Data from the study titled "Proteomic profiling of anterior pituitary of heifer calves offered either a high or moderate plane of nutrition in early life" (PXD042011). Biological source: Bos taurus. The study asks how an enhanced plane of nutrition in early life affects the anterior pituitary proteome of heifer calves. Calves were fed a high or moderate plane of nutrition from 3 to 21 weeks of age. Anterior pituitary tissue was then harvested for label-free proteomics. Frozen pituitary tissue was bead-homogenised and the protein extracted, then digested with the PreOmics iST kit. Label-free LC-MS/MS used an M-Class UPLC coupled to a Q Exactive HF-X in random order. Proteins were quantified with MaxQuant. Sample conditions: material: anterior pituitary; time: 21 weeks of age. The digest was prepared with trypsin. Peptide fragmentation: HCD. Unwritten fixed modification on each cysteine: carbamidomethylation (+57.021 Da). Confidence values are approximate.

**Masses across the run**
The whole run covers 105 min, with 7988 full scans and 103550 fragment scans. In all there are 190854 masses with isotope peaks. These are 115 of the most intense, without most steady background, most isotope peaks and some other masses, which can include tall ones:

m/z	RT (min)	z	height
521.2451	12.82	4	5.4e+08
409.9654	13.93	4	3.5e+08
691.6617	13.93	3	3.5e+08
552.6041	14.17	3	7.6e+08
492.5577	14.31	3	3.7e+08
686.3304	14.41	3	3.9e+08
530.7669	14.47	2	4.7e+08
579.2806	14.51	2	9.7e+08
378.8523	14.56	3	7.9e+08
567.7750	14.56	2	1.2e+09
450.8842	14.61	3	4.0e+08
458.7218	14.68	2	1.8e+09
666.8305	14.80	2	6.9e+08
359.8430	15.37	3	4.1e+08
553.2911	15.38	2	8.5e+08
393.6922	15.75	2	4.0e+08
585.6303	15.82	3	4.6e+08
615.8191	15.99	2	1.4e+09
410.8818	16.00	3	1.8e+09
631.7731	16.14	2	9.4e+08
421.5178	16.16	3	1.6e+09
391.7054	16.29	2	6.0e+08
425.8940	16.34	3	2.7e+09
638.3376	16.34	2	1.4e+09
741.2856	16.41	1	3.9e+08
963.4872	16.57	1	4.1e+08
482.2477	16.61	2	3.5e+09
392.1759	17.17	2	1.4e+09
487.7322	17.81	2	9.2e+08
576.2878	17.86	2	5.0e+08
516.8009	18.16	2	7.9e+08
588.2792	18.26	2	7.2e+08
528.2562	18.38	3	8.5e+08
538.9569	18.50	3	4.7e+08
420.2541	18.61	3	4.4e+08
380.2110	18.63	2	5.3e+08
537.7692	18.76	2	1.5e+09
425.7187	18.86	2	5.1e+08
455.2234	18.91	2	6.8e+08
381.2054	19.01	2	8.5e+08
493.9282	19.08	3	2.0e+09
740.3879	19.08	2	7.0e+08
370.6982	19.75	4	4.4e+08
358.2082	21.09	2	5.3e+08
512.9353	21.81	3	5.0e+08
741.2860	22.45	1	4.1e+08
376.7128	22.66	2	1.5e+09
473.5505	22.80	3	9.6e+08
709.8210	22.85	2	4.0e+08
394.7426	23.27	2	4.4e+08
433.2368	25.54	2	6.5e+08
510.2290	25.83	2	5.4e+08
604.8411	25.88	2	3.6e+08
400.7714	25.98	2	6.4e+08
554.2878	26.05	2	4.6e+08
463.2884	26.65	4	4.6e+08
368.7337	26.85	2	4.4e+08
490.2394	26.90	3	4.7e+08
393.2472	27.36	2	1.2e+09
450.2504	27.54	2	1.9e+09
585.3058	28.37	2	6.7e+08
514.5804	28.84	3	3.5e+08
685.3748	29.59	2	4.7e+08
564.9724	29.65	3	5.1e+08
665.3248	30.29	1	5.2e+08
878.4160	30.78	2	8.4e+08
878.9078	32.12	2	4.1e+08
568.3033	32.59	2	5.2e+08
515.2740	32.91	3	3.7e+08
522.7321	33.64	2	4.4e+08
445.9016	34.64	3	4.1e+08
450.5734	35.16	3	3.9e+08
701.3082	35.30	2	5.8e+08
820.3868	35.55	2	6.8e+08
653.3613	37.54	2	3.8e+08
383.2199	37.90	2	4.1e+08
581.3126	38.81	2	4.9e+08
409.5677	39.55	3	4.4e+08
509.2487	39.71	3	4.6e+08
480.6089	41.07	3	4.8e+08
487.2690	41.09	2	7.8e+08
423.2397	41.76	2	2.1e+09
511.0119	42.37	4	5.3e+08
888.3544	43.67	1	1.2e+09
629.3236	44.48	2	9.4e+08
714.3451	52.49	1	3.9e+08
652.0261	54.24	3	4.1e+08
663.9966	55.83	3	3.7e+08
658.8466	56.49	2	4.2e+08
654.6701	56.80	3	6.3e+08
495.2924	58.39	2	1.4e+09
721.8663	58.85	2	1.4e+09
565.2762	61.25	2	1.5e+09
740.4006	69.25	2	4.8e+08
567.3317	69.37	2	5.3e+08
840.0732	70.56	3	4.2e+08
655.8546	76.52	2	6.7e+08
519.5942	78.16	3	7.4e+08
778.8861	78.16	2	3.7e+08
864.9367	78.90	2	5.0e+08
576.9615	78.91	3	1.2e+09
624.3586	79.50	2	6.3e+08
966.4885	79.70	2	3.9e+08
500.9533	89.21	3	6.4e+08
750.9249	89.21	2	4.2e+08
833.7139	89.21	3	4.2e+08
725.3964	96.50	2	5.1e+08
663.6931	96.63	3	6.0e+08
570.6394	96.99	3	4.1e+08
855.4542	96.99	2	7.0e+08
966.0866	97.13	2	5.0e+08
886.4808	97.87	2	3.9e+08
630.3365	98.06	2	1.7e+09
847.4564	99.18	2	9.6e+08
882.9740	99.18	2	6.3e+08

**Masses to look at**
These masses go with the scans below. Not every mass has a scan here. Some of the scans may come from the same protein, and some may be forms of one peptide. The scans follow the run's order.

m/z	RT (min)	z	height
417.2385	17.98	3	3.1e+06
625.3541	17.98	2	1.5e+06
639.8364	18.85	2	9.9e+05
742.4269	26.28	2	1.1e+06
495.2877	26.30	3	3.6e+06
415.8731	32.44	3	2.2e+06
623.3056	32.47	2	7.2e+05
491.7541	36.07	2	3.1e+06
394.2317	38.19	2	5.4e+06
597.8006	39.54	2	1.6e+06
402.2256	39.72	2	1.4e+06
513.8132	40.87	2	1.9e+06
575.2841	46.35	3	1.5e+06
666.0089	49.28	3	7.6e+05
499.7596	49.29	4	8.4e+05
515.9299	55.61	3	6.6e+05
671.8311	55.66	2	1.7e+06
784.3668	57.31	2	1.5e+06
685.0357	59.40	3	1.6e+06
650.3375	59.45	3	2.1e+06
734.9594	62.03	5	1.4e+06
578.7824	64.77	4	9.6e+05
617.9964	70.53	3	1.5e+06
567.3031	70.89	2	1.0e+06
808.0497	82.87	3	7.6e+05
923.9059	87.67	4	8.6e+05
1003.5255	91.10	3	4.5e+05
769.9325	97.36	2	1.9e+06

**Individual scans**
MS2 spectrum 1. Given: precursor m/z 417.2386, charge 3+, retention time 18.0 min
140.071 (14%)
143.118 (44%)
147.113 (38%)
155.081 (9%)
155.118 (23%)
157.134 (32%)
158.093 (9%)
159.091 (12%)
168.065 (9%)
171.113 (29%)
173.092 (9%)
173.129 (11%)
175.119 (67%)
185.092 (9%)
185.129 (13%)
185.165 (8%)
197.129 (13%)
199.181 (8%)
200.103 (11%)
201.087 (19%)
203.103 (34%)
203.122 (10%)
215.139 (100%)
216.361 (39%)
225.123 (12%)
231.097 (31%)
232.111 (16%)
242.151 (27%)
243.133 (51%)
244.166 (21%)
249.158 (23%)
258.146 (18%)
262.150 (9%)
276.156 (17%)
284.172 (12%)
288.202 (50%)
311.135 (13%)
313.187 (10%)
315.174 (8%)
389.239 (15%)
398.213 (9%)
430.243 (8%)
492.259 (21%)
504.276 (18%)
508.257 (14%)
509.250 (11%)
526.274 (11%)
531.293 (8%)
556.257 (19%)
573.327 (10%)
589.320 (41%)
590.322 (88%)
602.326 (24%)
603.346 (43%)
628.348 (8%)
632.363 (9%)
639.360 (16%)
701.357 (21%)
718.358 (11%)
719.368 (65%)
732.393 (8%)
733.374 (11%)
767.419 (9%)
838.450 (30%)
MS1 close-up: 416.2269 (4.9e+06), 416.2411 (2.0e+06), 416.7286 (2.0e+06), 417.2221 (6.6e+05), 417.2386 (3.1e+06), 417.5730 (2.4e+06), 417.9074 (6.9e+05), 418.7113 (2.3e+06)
Annotation:
147.113 y1 +K
284.172 y2 +H
398.213 y3 +N
526.274 y4 +Q
639.360 y5 +I
767.419 y6 +Q
838.450 y7 +A
171.113 b2 +VA
509.250 y4-NH3
143.118 a2
Sequence: VALQAQIQNHK
How sure: strong, 90%
Alternative assignments: -

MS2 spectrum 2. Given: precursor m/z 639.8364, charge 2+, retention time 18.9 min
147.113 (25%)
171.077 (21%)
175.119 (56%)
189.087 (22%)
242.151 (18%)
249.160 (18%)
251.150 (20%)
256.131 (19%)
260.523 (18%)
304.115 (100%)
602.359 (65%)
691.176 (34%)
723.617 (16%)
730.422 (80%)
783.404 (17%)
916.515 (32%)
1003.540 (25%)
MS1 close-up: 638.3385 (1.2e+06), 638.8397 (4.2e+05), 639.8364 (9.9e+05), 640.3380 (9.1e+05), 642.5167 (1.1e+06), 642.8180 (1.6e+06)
Annotation:
175.119 y1 +R
602.359 y6
730.422 y7 +Q
916.515 y9 +SV
1003.540 y10 +S
189.087 b2 +TS
171.077 b2-H2O
Sequence: TSSSSVQGTGLVR
How sure: very strong, 99%
Alternative assignments: -

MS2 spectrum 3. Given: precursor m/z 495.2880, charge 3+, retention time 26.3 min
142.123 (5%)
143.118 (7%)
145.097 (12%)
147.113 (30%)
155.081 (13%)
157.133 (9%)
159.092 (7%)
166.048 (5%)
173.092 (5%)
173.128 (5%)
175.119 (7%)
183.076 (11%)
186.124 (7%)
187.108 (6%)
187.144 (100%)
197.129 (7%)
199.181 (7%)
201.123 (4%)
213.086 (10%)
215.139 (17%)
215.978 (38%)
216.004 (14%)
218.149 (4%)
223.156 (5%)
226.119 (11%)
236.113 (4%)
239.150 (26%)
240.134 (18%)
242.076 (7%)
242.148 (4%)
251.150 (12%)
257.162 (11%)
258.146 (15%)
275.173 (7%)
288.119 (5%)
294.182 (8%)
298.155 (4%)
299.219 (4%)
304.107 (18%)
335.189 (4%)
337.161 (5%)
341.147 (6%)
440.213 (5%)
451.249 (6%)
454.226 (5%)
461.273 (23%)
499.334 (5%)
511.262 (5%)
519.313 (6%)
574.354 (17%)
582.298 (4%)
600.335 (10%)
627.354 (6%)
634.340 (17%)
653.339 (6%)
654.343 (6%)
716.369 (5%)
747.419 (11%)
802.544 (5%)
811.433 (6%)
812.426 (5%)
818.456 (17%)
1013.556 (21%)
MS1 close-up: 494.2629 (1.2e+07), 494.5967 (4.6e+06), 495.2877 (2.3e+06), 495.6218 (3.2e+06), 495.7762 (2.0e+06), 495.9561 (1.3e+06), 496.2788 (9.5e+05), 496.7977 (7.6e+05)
Annotation:
147.113 y1 +K
275.173 y2 +Q
461.273 y4 +SV
574.354 y5 +I
1013.556 y9
215.139 b2 +TL
811.433 b7
257.162 y2-H2O
258.146 y2-NH3
197.129 b2-H2O
187.144 a2
341.147 internal PEN
440.213 internal PENV
Sequence: TLQKPENVISVQK
How sure: very strong, 99%
Alternative assignments: -

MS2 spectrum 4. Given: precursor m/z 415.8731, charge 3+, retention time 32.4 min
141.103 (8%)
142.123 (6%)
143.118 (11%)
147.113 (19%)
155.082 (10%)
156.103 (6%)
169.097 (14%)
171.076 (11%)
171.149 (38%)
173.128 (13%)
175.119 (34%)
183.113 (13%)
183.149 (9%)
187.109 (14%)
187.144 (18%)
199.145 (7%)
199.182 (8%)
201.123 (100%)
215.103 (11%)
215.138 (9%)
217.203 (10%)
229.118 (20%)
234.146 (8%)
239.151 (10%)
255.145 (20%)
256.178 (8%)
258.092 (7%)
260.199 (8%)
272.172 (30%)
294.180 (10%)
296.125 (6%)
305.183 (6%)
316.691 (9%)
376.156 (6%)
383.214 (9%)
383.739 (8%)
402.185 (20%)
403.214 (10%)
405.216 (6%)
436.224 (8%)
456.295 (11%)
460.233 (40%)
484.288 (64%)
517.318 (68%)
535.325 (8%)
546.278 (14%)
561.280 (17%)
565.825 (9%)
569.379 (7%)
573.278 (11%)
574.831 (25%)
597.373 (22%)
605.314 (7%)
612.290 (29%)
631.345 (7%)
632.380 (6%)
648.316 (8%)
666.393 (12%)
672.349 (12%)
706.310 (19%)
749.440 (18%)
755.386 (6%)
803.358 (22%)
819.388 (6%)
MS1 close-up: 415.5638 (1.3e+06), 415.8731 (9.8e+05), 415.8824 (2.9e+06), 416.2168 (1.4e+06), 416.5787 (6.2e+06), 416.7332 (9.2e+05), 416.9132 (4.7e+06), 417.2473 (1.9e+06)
Annotation:
175.119 y1 +R
383.214 y3 +HA
546.278 y4 +Y
706.310 y5 +C
803.358 y6 +P
402.185 y6^2
229.118 b2 +DL
201.123 a2
Sequence: DLLTPCYHAR
How sure: very strong, 99%
Alternative assignments: -
Probable second peptide in the scan: VRVELSTGMPR, charge 3, m/z 415.56; its peaks: b2 256.178, y2 272.172, y3 403.214, y4 460.233, b4 484.288, y5 561.280, b5 597.373, y6 648.316

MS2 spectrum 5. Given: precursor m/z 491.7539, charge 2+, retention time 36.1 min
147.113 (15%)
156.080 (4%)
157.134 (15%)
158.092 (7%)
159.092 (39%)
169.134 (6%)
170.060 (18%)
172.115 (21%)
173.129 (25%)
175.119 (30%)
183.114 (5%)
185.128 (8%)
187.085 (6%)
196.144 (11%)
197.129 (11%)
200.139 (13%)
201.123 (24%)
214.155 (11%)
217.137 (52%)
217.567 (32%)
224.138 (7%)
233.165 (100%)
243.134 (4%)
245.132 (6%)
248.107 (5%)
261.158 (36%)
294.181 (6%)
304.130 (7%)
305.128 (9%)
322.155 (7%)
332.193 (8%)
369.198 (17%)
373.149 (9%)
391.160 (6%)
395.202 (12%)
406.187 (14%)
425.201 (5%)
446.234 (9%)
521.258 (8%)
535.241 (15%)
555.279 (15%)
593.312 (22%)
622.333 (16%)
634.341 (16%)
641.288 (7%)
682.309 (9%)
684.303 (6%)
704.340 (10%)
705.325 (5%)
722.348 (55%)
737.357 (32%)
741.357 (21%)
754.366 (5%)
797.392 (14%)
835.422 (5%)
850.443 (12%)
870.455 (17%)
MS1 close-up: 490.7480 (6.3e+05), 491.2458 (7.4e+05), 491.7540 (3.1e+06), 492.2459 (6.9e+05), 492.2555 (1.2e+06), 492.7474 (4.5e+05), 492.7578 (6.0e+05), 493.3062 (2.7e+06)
Annotation:
147.113 y1 +K
332.193 y3 +AN
446.234 y4 +N
593.312 y5 +F
835.422 y7 +IE
261.158 b2 +FI
722.348 b6
704.340 b6-H2O
705.325 b6-NH3
233.165 a2
373.149 internal EFN-H2O
391.160 internal EFN
Sequence: FIEFNANK
How sure: very strong, 99%
Alternative assignments: -

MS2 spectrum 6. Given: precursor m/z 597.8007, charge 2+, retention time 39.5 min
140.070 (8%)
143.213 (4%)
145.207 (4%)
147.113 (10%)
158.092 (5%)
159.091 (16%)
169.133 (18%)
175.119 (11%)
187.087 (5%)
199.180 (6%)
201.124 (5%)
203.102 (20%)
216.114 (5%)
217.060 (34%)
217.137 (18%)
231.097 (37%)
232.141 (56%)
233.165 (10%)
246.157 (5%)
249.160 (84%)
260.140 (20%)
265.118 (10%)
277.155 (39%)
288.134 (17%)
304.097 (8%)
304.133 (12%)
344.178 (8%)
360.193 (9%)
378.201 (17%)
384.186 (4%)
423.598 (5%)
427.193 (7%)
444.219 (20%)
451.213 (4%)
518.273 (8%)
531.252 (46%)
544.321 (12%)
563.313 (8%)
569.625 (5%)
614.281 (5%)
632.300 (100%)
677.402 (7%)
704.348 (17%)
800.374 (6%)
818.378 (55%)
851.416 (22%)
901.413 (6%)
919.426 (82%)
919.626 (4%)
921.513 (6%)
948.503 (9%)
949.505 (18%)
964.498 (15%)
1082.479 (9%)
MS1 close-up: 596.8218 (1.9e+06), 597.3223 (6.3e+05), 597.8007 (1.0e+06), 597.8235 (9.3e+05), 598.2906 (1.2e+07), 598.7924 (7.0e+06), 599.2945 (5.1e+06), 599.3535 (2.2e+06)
Annotation:
175.119 y1 +R
246.157 y2 +A
544.321 y5 +QAV
704.348 y6 +C
851.416 y7 +F
964.498 y8 +L
231.097 b2 +TE
344.178 b3 +L
158.092 y1-NH3
203.102 a2
Sequence: TELFCQAVAR
How sure: very strong, 99%
Alternative assignments: -

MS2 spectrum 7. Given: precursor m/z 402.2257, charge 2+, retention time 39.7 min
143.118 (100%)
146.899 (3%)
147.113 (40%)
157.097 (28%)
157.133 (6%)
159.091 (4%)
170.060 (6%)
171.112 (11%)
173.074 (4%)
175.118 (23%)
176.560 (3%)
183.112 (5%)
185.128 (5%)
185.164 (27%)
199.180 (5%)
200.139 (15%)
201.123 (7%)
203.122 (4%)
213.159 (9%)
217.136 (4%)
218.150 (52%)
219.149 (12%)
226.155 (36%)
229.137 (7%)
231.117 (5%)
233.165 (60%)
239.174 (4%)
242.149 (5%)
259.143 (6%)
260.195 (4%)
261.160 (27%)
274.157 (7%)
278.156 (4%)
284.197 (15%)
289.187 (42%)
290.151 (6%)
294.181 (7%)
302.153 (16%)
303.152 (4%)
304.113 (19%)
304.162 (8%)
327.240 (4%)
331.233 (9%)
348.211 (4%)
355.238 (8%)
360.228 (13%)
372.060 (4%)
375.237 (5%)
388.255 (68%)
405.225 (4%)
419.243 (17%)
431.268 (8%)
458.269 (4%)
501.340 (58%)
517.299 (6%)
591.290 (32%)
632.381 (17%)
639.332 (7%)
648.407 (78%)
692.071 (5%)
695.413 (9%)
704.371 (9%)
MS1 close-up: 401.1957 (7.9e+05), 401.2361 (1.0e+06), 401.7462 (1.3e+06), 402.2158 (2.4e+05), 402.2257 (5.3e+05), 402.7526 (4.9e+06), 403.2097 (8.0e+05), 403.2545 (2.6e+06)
Annotation:
147.113 y1 +K
261.160 y3 +GG
360.228 y4 +V
431.268 y5 +A
591.290 y6 +C
704.371 y7 +L
213.159 b2 +VL
639.332 b7-H2O
185.164 a2
Sequence: VLCAVGGK
How sure: strong, 90%
Alternative assignments: -
Probable second peptide in the scan: GVFIVAAK, charge 2, m/z 402.75; its peaks: b2 157.097, y2 218.150, y3 289.187, y4 388.255, y5 501.340, y6 648.407

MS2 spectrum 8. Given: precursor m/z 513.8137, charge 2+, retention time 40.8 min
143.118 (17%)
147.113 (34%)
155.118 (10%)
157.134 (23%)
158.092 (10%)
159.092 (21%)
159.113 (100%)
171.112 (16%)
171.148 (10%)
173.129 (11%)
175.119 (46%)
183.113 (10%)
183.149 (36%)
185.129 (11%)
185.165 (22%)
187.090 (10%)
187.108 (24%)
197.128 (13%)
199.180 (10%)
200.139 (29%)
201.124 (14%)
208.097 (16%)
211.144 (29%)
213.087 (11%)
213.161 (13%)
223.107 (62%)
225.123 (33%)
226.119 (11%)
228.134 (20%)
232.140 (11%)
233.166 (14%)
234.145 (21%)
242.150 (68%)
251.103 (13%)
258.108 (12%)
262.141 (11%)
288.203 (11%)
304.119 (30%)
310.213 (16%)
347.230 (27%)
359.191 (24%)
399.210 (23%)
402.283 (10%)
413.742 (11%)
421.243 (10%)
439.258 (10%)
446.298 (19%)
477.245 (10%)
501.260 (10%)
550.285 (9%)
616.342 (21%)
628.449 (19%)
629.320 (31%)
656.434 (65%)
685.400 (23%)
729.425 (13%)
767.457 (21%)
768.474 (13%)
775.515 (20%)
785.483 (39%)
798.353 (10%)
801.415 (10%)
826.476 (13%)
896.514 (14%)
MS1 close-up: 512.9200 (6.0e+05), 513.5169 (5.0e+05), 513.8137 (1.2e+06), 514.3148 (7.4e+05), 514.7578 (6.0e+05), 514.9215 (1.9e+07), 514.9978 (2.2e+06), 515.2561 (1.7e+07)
Annotation:
147.113 y1 +K
234.145 y2 +S
347.230 y3 +L
446.298 y4 +V
656.434 y6 +PI
785.483 y7 +E
242.150 b2 +LQ
896.514 y8-NH3
225.123 b2-NH3
310.213 internal PIV
439.258 internal EPIV
Sequence: LQEPIVLSK
How sure: very strong, 99%
Alternative assignments: -

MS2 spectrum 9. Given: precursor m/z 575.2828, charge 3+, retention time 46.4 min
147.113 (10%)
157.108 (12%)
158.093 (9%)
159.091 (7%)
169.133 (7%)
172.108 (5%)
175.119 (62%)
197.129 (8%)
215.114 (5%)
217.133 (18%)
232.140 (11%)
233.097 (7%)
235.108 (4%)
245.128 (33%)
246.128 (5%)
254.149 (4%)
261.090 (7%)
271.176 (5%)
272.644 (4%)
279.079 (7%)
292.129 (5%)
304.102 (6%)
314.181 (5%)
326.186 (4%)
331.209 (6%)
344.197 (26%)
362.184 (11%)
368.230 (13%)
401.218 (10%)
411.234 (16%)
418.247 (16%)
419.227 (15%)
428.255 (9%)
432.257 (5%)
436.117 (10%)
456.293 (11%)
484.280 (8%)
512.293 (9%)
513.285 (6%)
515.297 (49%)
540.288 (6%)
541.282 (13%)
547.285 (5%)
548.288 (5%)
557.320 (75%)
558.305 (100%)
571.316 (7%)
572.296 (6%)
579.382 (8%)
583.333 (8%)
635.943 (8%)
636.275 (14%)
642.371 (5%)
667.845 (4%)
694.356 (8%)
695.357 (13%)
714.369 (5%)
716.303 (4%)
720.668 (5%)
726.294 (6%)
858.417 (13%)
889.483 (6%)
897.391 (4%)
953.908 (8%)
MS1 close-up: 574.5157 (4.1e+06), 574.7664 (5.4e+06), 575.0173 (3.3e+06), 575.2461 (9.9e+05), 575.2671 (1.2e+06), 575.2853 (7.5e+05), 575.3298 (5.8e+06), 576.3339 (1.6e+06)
Annotation: none made
Sequence: unknown

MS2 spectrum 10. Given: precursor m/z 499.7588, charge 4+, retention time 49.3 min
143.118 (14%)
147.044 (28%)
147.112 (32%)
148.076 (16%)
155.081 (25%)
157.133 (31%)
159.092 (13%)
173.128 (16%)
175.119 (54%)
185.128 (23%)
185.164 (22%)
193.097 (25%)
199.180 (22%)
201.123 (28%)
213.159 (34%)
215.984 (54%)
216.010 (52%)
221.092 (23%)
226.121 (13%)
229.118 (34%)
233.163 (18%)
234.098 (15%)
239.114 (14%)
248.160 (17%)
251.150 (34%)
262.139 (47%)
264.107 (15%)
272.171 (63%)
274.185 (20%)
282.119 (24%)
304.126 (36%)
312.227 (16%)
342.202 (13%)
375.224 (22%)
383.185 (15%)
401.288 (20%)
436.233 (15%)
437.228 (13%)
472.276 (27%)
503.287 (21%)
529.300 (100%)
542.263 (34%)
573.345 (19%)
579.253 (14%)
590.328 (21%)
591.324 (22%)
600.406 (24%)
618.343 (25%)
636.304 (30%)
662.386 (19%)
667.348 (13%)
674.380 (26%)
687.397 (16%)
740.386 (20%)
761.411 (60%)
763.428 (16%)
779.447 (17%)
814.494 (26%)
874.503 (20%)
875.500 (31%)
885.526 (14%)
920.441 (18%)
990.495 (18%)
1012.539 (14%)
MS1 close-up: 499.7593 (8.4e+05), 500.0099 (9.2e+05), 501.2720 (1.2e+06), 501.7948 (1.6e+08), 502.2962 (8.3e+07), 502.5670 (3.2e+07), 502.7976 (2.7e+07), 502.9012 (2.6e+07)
Annotation:
147.112 y1 +K
262.139 y2 +D
375.224 y3 +L
472.276 y4 +P
529.300 y5 +G
282.119 b3 +GSH
579.253 b6 +PEA
920.441 b9 +LEV
636.304 b12^2 +HVD
264.107 b3-H2O
342.202 internal LEV
Sequence: GSHPEALEVHVDPVGPLDK
How sure: very strong, 99%
Alternative assignments: -

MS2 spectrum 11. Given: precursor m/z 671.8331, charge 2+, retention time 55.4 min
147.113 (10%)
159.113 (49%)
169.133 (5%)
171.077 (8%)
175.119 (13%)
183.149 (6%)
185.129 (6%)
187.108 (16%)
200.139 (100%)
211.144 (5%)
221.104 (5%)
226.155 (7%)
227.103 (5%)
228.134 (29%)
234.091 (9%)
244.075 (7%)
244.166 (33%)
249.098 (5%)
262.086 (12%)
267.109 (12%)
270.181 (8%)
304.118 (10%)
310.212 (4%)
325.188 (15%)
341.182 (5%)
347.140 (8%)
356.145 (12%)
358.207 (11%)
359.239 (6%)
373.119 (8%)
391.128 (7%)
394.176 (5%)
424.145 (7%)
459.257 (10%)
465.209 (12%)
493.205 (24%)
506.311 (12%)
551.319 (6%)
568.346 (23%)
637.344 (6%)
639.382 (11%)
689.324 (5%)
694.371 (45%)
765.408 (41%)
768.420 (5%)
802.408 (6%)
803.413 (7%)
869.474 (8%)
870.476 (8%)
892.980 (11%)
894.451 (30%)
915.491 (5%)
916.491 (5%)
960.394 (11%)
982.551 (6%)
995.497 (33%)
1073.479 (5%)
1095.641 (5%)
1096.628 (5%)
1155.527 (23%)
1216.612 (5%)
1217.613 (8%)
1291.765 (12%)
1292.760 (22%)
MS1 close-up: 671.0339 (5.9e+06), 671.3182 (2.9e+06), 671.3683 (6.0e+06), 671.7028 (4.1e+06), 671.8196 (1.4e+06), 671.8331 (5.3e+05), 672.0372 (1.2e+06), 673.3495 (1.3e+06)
Annotation:
147.113 y1 +K
960.394 y8
1073.479 y9 +L
270.181 b3 +VGL
Sequence: VGLLDSTTYMDK
How sure: strong, 90%
Alternative assignments: -

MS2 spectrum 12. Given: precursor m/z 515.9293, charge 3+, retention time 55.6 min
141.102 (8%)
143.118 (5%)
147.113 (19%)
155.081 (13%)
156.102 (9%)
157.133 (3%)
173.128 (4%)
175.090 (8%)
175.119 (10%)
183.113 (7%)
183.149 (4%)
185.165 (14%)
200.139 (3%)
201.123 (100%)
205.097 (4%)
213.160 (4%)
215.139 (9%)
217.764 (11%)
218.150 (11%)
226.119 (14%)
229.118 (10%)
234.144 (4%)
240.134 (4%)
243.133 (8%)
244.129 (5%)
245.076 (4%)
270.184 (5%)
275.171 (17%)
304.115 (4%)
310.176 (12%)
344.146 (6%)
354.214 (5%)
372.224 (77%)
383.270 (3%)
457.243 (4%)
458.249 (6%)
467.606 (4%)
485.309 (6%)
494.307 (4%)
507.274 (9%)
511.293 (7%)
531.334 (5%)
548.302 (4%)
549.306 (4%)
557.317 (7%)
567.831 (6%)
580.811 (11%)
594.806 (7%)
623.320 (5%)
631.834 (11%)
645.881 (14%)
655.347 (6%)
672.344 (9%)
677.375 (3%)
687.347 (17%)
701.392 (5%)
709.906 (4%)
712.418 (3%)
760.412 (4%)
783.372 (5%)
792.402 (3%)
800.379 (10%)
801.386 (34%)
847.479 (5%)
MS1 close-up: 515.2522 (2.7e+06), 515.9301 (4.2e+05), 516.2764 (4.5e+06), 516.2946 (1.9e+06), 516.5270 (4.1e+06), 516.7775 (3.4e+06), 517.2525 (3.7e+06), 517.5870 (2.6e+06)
Annotation:
147.113 y1 +K
234.144 y2 +S
760.412 y6
672.344 b6
175.090 a2
Sequence: AMELVQNFHLESK
How sure: very weak, 25%
Alternative assignments: something unlisted, moderate, 75%

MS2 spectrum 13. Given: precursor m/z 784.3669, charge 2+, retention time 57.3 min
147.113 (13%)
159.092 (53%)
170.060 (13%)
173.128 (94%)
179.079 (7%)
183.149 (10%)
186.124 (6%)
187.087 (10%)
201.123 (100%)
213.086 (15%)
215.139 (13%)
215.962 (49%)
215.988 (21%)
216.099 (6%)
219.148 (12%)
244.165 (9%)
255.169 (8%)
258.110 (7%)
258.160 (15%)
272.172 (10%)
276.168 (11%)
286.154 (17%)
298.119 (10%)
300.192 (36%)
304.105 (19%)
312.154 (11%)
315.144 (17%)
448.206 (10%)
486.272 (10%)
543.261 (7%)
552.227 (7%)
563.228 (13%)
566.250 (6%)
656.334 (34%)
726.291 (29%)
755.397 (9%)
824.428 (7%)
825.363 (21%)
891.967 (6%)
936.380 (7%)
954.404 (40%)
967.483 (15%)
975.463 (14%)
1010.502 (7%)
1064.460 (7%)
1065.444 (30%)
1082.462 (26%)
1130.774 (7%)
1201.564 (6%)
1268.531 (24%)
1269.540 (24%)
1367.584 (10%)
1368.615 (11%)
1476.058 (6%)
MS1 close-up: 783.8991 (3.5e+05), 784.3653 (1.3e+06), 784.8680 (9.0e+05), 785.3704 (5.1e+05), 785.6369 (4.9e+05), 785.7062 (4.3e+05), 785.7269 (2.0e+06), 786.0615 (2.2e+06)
Annotation:
147.113 y1 +K
448.206 y4 +DEG
563.228 y5 +D
726.291 y6 +Y
825.363 y7 +V
954.404 y8 +E
1082.462 y9 +Q
1268.531 y10 +W
1367.584 y11 +V
201.123 b2 +SI
300.192 b3 +V
486.272 b4 +W
186.124 y2-H2O
936.380 y8-H2O
1064.460 y9-H2O
1065.444 y9-NH3
824.428 b7-H2O
173.128 a2
258.110 internal QE
258.160 internal VW-CO
286.154 internal VW
315.144 internal WQ
159.092 W immonium
1269.540 y10+i
Sequence: SIVWQEVYDDEGK
How sure: very strong, 99%
Alternative assignments: -

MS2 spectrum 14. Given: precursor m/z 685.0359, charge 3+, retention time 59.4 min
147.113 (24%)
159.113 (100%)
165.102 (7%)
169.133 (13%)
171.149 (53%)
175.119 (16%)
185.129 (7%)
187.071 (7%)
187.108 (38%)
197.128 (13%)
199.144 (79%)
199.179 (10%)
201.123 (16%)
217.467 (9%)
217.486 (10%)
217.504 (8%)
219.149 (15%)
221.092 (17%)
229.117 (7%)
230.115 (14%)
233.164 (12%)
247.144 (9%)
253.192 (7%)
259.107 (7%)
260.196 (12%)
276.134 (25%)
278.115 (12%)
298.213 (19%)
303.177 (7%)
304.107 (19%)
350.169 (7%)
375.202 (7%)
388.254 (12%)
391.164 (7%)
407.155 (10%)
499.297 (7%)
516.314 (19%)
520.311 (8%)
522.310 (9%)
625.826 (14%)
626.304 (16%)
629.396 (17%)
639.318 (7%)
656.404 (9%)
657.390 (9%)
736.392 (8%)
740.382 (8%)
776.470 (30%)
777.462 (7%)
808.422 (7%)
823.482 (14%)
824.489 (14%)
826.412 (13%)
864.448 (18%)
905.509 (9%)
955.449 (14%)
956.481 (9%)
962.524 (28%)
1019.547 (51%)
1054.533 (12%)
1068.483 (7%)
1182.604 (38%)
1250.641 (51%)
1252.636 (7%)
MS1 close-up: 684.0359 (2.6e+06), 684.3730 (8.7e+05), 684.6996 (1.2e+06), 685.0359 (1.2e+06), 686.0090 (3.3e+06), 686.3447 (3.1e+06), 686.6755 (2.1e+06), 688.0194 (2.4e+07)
Annotation:
175.119 y1 +R
303.177 y3 +GA
626.304 y6 +GHE
826.412 y8 +SL
955.449 y9 +E
1054.533 y10 +V
1250.641 y12 +PV
625.826 y12^2
740.382 y14^2 +TQ
199.144 b2 +VV
298.213 b3 +V
276.134 y5-H2O^2
808.422 y8-H2O
171.149 a2
375.202 internal VFQ
Sequence: VVVFQTQPVVESLGHEGAR via the M+1 peak
How sure: very strong, 99%
Alternative assignments: -

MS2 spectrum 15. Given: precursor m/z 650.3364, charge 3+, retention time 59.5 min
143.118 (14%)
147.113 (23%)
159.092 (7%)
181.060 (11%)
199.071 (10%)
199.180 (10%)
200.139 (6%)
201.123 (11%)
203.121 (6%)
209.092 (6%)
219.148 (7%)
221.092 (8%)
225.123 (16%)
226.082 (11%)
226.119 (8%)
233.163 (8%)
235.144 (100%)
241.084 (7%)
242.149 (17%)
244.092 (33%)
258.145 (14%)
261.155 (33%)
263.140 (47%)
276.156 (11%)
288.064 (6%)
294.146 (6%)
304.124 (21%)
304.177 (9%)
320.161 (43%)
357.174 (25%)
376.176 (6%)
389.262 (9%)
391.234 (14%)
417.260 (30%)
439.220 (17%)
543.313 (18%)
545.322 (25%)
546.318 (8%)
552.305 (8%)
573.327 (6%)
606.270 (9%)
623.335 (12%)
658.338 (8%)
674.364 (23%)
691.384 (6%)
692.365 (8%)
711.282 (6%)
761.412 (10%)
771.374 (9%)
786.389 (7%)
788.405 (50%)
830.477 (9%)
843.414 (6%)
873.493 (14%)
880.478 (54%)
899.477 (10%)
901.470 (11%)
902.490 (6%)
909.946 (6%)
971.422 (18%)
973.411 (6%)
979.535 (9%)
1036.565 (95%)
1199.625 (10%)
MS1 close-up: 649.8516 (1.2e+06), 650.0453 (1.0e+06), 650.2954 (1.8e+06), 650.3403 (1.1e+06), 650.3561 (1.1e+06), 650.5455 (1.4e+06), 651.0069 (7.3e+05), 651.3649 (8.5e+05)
Annotation:
147.113 y1 +K
276.156 y2 +E
543.313 y5 +GPL
658.338 y6 +D
786.389 y7 +Q
899.477 y8 +L
242.149 b2 +LQ
357.174 b3 +D
258.145 y2-H2O
788.405 y14-NH3^2
909.946 y16-NH3^2
225.123 b2-NH3
Sequence: LQDLENSLHLQDGPLEK
How sure: very strong, 99%
Alternative assignments: -

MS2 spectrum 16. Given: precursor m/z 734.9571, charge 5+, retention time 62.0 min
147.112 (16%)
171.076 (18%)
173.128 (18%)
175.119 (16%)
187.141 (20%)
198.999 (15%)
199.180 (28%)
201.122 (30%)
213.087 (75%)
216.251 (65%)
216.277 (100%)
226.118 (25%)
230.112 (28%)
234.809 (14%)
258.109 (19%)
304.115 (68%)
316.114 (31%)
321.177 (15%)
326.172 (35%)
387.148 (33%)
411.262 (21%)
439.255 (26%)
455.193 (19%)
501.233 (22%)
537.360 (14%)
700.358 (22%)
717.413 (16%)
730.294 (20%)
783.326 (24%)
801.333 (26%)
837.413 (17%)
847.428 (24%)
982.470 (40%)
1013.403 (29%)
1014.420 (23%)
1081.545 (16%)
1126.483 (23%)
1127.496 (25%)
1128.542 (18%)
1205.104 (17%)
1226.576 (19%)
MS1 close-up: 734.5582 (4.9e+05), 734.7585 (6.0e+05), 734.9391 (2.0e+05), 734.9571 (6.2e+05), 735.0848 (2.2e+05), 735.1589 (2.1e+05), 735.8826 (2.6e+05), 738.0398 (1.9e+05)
Annotation:
147.112 y1 +K
321.177 y3 +SS
700.358 y6 +HEL
837.413 y7 +H
501.233 b5
730.294 b7 +ND
801.333 b8 +A
1013.403 b10 +PD
1126.483 b11 +L
171.076 b2-H2O
258.109 b3-H2O
783.326 b8-H2O
439.255 internal PDLI
1127.496 b11+i
Sequence: TSSPQNDAPDLILSTQGQ[+0.9840]SGDKWQYLHHELSSK via the M+2 peak
How sure: very weak, 25%
Alternative assignments: TSSPQNDAPDLILSTQ[+0.9840]GQSGDKWQYLHHELSSK via the M+2 peak, very weak, 25%; TSSPQNDAPDLILSTQGQSGDKWQ[+0.9840]YLHHELSSK via the M+2 peak, very weak, 25%; TSSPQNDAPDLILSTQGQSGDKWQYLHHELSSK via the M+3 peak, very weak, 15%
Either deamidation, or the instrument picked a heavier isotope.

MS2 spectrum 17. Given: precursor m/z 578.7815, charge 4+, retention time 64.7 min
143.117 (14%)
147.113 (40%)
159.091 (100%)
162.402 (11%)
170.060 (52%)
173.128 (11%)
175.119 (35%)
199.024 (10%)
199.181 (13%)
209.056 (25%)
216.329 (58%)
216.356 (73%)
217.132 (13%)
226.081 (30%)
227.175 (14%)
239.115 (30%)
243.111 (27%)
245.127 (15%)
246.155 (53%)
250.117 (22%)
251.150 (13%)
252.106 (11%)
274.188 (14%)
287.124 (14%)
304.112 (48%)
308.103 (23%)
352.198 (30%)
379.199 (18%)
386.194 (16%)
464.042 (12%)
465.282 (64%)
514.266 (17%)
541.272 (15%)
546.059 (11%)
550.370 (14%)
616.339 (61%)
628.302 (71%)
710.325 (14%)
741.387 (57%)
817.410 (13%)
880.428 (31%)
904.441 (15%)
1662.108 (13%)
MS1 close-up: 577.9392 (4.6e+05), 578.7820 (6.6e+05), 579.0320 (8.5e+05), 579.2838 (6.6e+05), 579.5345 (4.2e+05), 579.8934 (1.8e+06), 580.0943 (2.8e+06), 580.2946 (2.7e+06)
Annotation:
147.113 y1 +K
541.272 y4 +HQE
628.302 y5 +S
741.387 y6 +L
904.441 y7 +Y
243.111 b2 +NQ
226.081 b2-NH3
352.198 internal TLH
465.282 internal TLHL
159.091 W immonium
Sequence: NQWDNTLHLANTYLSHQEK
How sure: strong, 90%
Alternative assignments: -

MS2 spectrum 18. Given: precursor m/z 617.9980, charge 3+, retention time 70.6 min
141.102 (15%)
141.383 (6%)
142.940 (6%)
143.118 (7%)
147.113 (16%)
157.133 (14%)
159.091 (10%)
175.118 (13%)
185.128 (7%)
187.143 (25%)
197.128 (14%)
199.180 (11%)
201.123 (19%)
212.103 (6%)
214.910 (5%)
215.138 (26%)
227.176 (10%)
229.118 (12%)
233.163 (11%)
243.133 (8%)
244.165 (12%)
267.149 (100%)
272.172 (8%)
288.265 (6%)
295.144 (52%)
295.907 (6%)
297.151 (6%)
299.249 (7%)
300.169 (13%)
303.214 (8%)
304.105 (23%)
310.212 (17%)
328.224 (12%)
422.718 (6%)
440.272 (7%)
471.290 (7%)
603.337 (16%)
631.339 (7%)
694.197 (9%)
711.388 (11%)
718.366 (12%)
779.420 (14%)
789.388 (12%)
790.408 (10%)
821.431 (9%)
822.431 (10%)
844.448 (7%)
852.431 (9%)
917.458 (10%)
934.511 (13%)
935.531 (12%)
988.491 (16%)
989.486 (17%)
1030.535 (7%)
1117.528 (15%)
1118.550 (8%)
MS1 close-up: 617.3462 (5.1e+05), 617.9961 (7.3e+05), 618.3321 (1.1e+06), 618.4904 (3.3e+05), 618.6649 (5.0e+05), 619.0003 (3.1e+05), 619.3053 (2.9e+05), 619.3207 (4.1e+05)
Annotation:
147.113 y1 +K
303.214 y2 +R
440.272 y3 +H
603.337 y4 +Y
718.366 y5 +D
789.388 y6 +A
917.458 y7 +Q
988.491 y8 +A
1117.528 y9 +E
779.420 y13^2
295.144 b2 +FF
935.531 b8
844.448 b14-H2O^2
267.149 a2
310.212 internal ITL-H2O
328.224 internal ITL
989.486 y8+i
Sequence: FFITLLEAQADYHRK
How sure: very strong, 99%
Alternative assignments: -

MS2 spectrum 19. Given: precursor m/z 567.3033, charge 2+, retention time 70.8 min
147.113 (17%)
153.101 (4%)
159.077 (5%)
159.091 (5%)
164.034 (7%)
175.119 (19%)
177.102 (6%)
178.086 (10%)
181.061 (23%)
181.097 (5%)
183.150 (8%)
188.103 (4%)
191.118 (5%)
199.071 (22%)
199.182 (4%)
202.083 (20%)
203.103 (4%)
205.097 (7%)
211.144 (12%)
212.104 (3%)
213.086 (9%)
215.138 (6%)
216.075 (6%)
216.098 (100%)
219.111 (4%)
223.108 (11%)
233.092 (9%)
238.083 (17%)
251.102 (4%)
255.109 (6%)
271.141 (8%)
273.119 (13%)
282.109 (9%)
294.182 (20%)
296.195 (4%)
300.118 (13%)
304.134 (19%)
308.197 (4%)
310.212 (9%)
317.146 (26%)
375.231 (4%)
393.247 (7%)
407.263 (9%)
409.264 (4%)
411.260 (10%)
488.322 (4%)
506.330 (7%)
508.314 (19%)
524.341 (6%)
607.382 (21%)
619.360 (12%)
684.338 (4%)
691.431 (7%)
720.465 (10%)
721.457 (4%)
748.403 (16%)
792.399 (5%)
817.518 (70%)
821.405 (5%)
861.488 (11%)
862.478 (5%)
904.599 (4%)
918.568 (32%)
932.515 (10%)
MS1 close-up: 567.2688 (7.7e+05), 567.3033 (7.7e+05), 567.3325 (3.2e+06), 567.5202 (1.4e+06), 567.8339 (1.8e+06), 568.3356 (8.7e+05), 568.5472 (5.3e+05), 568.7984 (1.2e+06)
Annotation:
175.119 y1 +R
375.231 y3 +LS
488.322 y4 +I
619.360 y5 +M
748.403 y6 +E
861.488 y7 +L
202.083 b2 +NS
273.119 b3 +A
255.109 b3-H2O
Sequence: NSALEMILSR
How sure: strong, 90%
Alternative assignments: -
Probable second peptide in the scan: SQTPLVTLFK, charge 2, m/z 567.33; its peaks: y1 147.113, b2 216.098, y2 294.182, b3 317.146, y3 407.263, y4 508.314, y5 607.382, y6 720.465, y7 817.518, y8 918.568

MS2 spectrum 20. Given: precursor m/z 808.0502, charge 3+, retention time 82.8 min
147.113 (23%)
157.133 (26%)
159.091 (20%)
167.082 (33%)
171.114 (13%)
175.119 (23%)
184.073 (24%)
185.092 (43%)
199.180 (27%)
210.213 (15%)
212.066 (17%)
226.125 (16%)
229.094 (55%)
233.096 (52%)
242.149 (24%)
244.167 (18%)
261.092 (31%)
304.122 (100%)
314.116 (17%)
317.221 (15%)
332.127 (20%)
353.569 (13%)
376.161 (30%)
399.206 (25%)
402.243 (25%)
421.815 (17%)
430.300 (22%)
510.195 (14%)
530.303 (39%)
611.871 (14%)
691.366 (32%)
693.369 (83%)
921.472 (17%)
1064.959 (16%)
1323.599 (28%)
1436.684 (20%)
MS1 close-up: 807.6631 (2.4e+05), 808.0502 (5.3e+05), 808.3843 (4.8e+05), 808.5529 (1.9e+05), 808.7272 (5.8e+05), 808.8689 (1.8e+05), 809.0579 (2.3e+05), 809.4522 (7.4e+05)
Annotation:
175.119 y1 +R
402.243 y3 +NL
530.303 y4 +Q
693.369 y5 +Y
921.472 y7 +DI
1323.599 y11
1436.684 y12 +L
261.092 b2 +EM
332.127 b3 +A
314.116 b3-H2O
233.096 a2
Sequence: EMAIQEFHLTDADDIYQNLR
How sure: strong, 90%
Alternative assignments: -

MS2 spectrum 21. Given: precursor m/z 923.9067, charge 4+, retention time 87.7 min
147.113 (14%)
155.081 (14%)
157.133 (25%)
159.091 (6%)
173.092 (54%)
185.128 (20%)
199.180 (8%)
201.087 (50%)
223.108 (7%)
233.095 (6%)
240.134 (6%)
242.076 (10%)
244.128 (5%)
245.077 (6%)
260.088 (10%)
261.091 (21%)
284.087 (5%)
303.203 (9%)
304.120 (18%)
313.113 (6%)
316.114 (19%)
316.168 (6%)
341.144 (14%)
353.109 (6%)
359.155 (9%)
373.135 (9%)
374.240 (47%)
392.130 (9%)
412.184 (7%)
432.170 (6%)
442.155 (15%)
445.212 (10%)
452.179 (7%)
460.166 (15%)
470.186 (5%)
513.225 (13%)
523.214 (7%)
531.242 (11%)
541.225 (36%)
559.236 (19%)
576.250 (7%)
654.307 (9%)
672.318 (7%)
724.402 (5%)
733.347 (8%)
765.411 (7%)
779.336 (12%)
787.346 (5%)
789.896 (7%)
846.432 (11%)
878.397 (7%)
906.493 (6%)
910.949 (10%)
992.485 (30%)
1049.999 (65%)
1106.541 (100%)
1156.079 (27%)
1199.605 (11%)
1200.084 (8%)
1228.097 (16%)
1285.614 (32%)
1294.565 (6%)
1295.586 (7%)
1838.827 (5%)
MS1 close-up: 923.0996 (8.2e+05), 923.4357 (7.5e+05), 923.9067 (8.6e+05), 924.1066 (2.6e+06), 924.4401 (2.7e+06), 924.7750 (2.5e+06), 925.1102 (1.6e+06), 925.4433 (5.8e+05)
Annotation:
147.113 y1 +K
374.240 y3 +QV
906.493 y9
185.128 b2 +AI
316.168 b3 +M
445.212 b4 +E
576.250 b5 +M
157.133 a2
159.091 W immonium
Sequence: AIMEMIDWMNNVEHQTEDEDSEHSLSSASQVK via the M+2 peak
How sure: weak, 60%
Alternative assignments: something unlisted, weak, 40%

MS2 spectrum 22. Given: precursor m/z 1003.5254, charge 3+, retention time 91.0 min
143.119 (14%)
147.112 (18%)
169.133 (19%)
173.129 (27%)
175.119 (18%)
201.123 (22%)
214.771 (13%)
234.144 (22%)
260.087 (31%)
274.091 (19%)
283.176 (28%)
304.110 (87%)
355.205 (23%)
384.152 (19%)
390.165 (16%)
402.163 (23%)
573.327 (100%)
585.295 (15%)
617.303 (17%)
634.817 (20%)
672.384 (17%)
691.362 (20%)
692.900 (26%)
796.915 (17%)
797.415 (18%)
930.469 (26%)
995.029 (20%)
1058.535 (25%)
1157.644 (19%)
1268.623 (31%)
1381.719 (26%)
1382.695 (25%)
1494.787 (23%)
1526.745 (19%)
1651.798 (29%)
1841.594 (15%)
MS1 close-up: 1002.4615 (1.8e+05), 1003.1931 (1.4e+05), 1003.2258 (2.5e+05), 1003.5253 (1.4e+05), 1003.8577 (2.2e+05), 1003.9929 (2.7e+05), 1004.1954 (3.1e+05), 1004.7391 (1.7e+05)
Annotation:
147.112 y1 +K
234.144 y2 +S
573.327 y5 +PEI
672.384 y6 +V
930.469 y8 +EE
1058.535 y9 +Q
585.295 b9^2
1268.623 b10 +V
634.817 b10^2
1381.719 b11 +I
691.362 b11^2
1494.787 b12 +I
1382.695 y12-H2O
173.129 internal IS-CO
201.123 internal IS
Sequence: FVHEEIEREVIILDNLQEEVPEISK via the M+1 peak
How sure: strong, 90%
Alternative assignments: -

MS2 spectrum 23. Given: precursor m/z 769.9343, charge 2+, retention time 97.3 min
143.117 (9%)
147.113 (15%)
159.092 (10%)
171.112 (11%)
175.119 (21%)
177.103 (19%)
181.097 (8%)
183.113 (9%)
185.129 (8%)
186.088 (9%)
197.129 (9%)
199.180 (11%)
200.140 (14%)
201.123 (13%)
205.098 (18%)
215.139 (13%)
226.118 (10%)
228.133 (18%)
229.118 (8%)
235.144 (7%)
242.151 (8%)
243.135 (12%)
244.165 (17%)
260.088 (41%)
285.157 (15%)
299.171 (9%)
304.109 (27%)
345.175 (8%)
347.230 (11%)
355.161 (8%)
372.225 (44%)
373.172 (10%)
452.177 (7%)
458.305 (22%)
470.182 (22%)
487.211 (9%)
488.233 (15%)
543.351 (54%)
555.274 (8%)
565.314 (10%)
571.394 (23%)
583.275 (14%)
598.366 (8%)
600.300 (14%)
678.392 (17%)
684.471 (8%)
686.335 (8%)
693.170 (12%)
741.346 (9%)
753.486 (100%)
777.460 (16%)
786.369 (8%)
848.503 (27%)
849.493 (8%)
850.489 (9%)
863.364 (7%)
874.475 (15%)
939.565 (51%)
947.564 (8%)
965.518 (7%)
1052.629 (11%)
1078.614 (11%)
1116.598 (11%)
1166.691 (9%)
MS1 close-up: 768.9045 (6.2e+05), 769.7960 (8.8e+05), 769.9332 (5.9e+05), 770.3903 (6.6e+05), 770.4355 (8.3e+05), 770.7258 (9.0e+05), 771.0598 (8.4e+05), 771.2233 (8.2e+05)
Annotation:
147.113 y1 +K
347.230 y3 +SL
543.351 y5 +PV
753.486 y7 +PL
939.565 y8 +W
1166.691 y10 +NL
260.088 b3 +SGD
373.172 b4 +L
487.211 b5 +N
600.300 b6 +L
786.369 b7 +W
355.161 b4-H2O
470.182 b5-NH3
583.275 b6-NH3
345.175 a4
159.092 W immonium
Sequence: SGDLNLWPLPVSLK
How sure: very strong, 99%
Alternative assignments: -

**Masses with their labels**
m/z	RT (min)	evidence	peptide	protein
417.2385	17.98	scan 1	VALQAQIQNHK	SYNE2
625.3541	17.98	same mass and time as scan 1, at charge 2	VALQAQIQNHK	SYNE2
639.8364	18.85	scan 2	TSSSSVQGTGLVR	ARHGAP12
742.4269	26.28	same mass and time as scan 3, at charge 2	TLQKPENVISVQK	SYNE2
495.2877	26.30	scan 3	TLQKPENVISVQK	SYNE2
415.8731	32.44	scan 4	DLLTPCYHAR	HEXB
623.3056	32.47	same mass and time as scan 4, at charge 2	DLLTPCYHAR	HEXB
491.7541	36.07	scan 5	FIEFNANK	SYNE2
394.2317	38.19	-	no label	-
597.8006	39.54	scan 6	TELFCQAVAR	SYNE2
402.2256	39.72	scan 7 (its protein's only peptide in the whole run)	VLCAVGGK	KLHL28 (rests on one peptide)
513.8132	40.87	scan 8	LQEPIVLSK	ARHGAP12
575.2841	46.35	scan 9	no label	-
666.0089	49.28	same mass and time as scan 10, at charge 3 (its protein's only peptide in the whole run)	GSHPEALEVHVDPVGPLDK	TMEM59L (rests on one peptide)
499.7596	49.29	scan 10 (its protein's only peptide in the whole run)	GSHPEALEVHVDPVGPLDK	TMEM59L (rests on one peptide)
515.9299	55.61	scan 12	AMELVQNFHLESK (only a guess)	SYNE2, if the peptide is right
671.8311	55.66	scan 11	VGLLDSTTYMDK	SYNE2
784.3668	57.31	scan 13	SIVWQEVYDDEGK	HEXB
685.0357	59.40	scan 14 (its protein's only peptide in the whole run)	VVVFQTQPVVESLGHEGAR via the M+1 peak	TMEM59L (rests on one peptide)
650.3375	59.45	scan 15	LQDLENSLHLQDGPLEK	SYNE2
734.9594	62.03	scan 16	TSSPQNDAPDLILSTQGQ[+0.9840]SGDKWQYLHHELSSK via the M+2 peak (uncertain)	SYNE2
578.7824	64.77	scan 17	NQWDNTLHLANTYLSHQEK	SYNE2
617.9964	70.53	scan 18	FFITLLEAQADYHRK	ARHGAP17
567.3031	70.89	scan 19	NSALEMILSR	SYNE2
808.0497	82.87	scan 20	EMAIQEFHLTDADDIYQNLR	SYNE2
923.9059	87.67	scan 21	AIMEMIDWMNNVEHQTEDEDSEHSLSSASQVK via the M+2 peak (uncertain)	SYNE2, if the peptide is right
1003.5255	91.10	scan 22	FVHEEIEREVIILDNLQEEVPEISK via the M+1 peak	SYNE2
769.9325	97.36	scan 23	SGDLNLWPLPVSLK	HEXB

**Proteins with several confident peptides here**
- Scans 1, 3, 5, 6, 11, 15, 16, 17, 19, 20 and 22: 11 peptides of Nesprin-2 (SYNE2, F1MF78). These scans cover residues 1250-1269, 1982-1991, 2127-2145, 2298-2314, 2414-2423, 2554-2565, 3480-3504, 4406-4413, 4435-4467, 4775-4785 and 5200-5212 of its 6920 residues. Scans 12 and 21 may belong here too.
- Scans 2 and 8: 2 peptides of Rho GTPase activating protein 12 (ARHGAP12, A0A3Q1M149). These scans cover residues 117-129 and 410-418 of its 856 residues.
- Scans 4, 13 and 23: 3 peptides of Beta-hexosaminidase (HEXB, H7BWW2). These scans cover residues 31-44, 284-293 and 382-394 of its 537 residues.
- Scans 10 and 14: 2 peptides of Transmembrane protein 59-like (TMEM59L, Q0VCT2). These scans cover residues 190-208 and 218-236 of its 349 residues.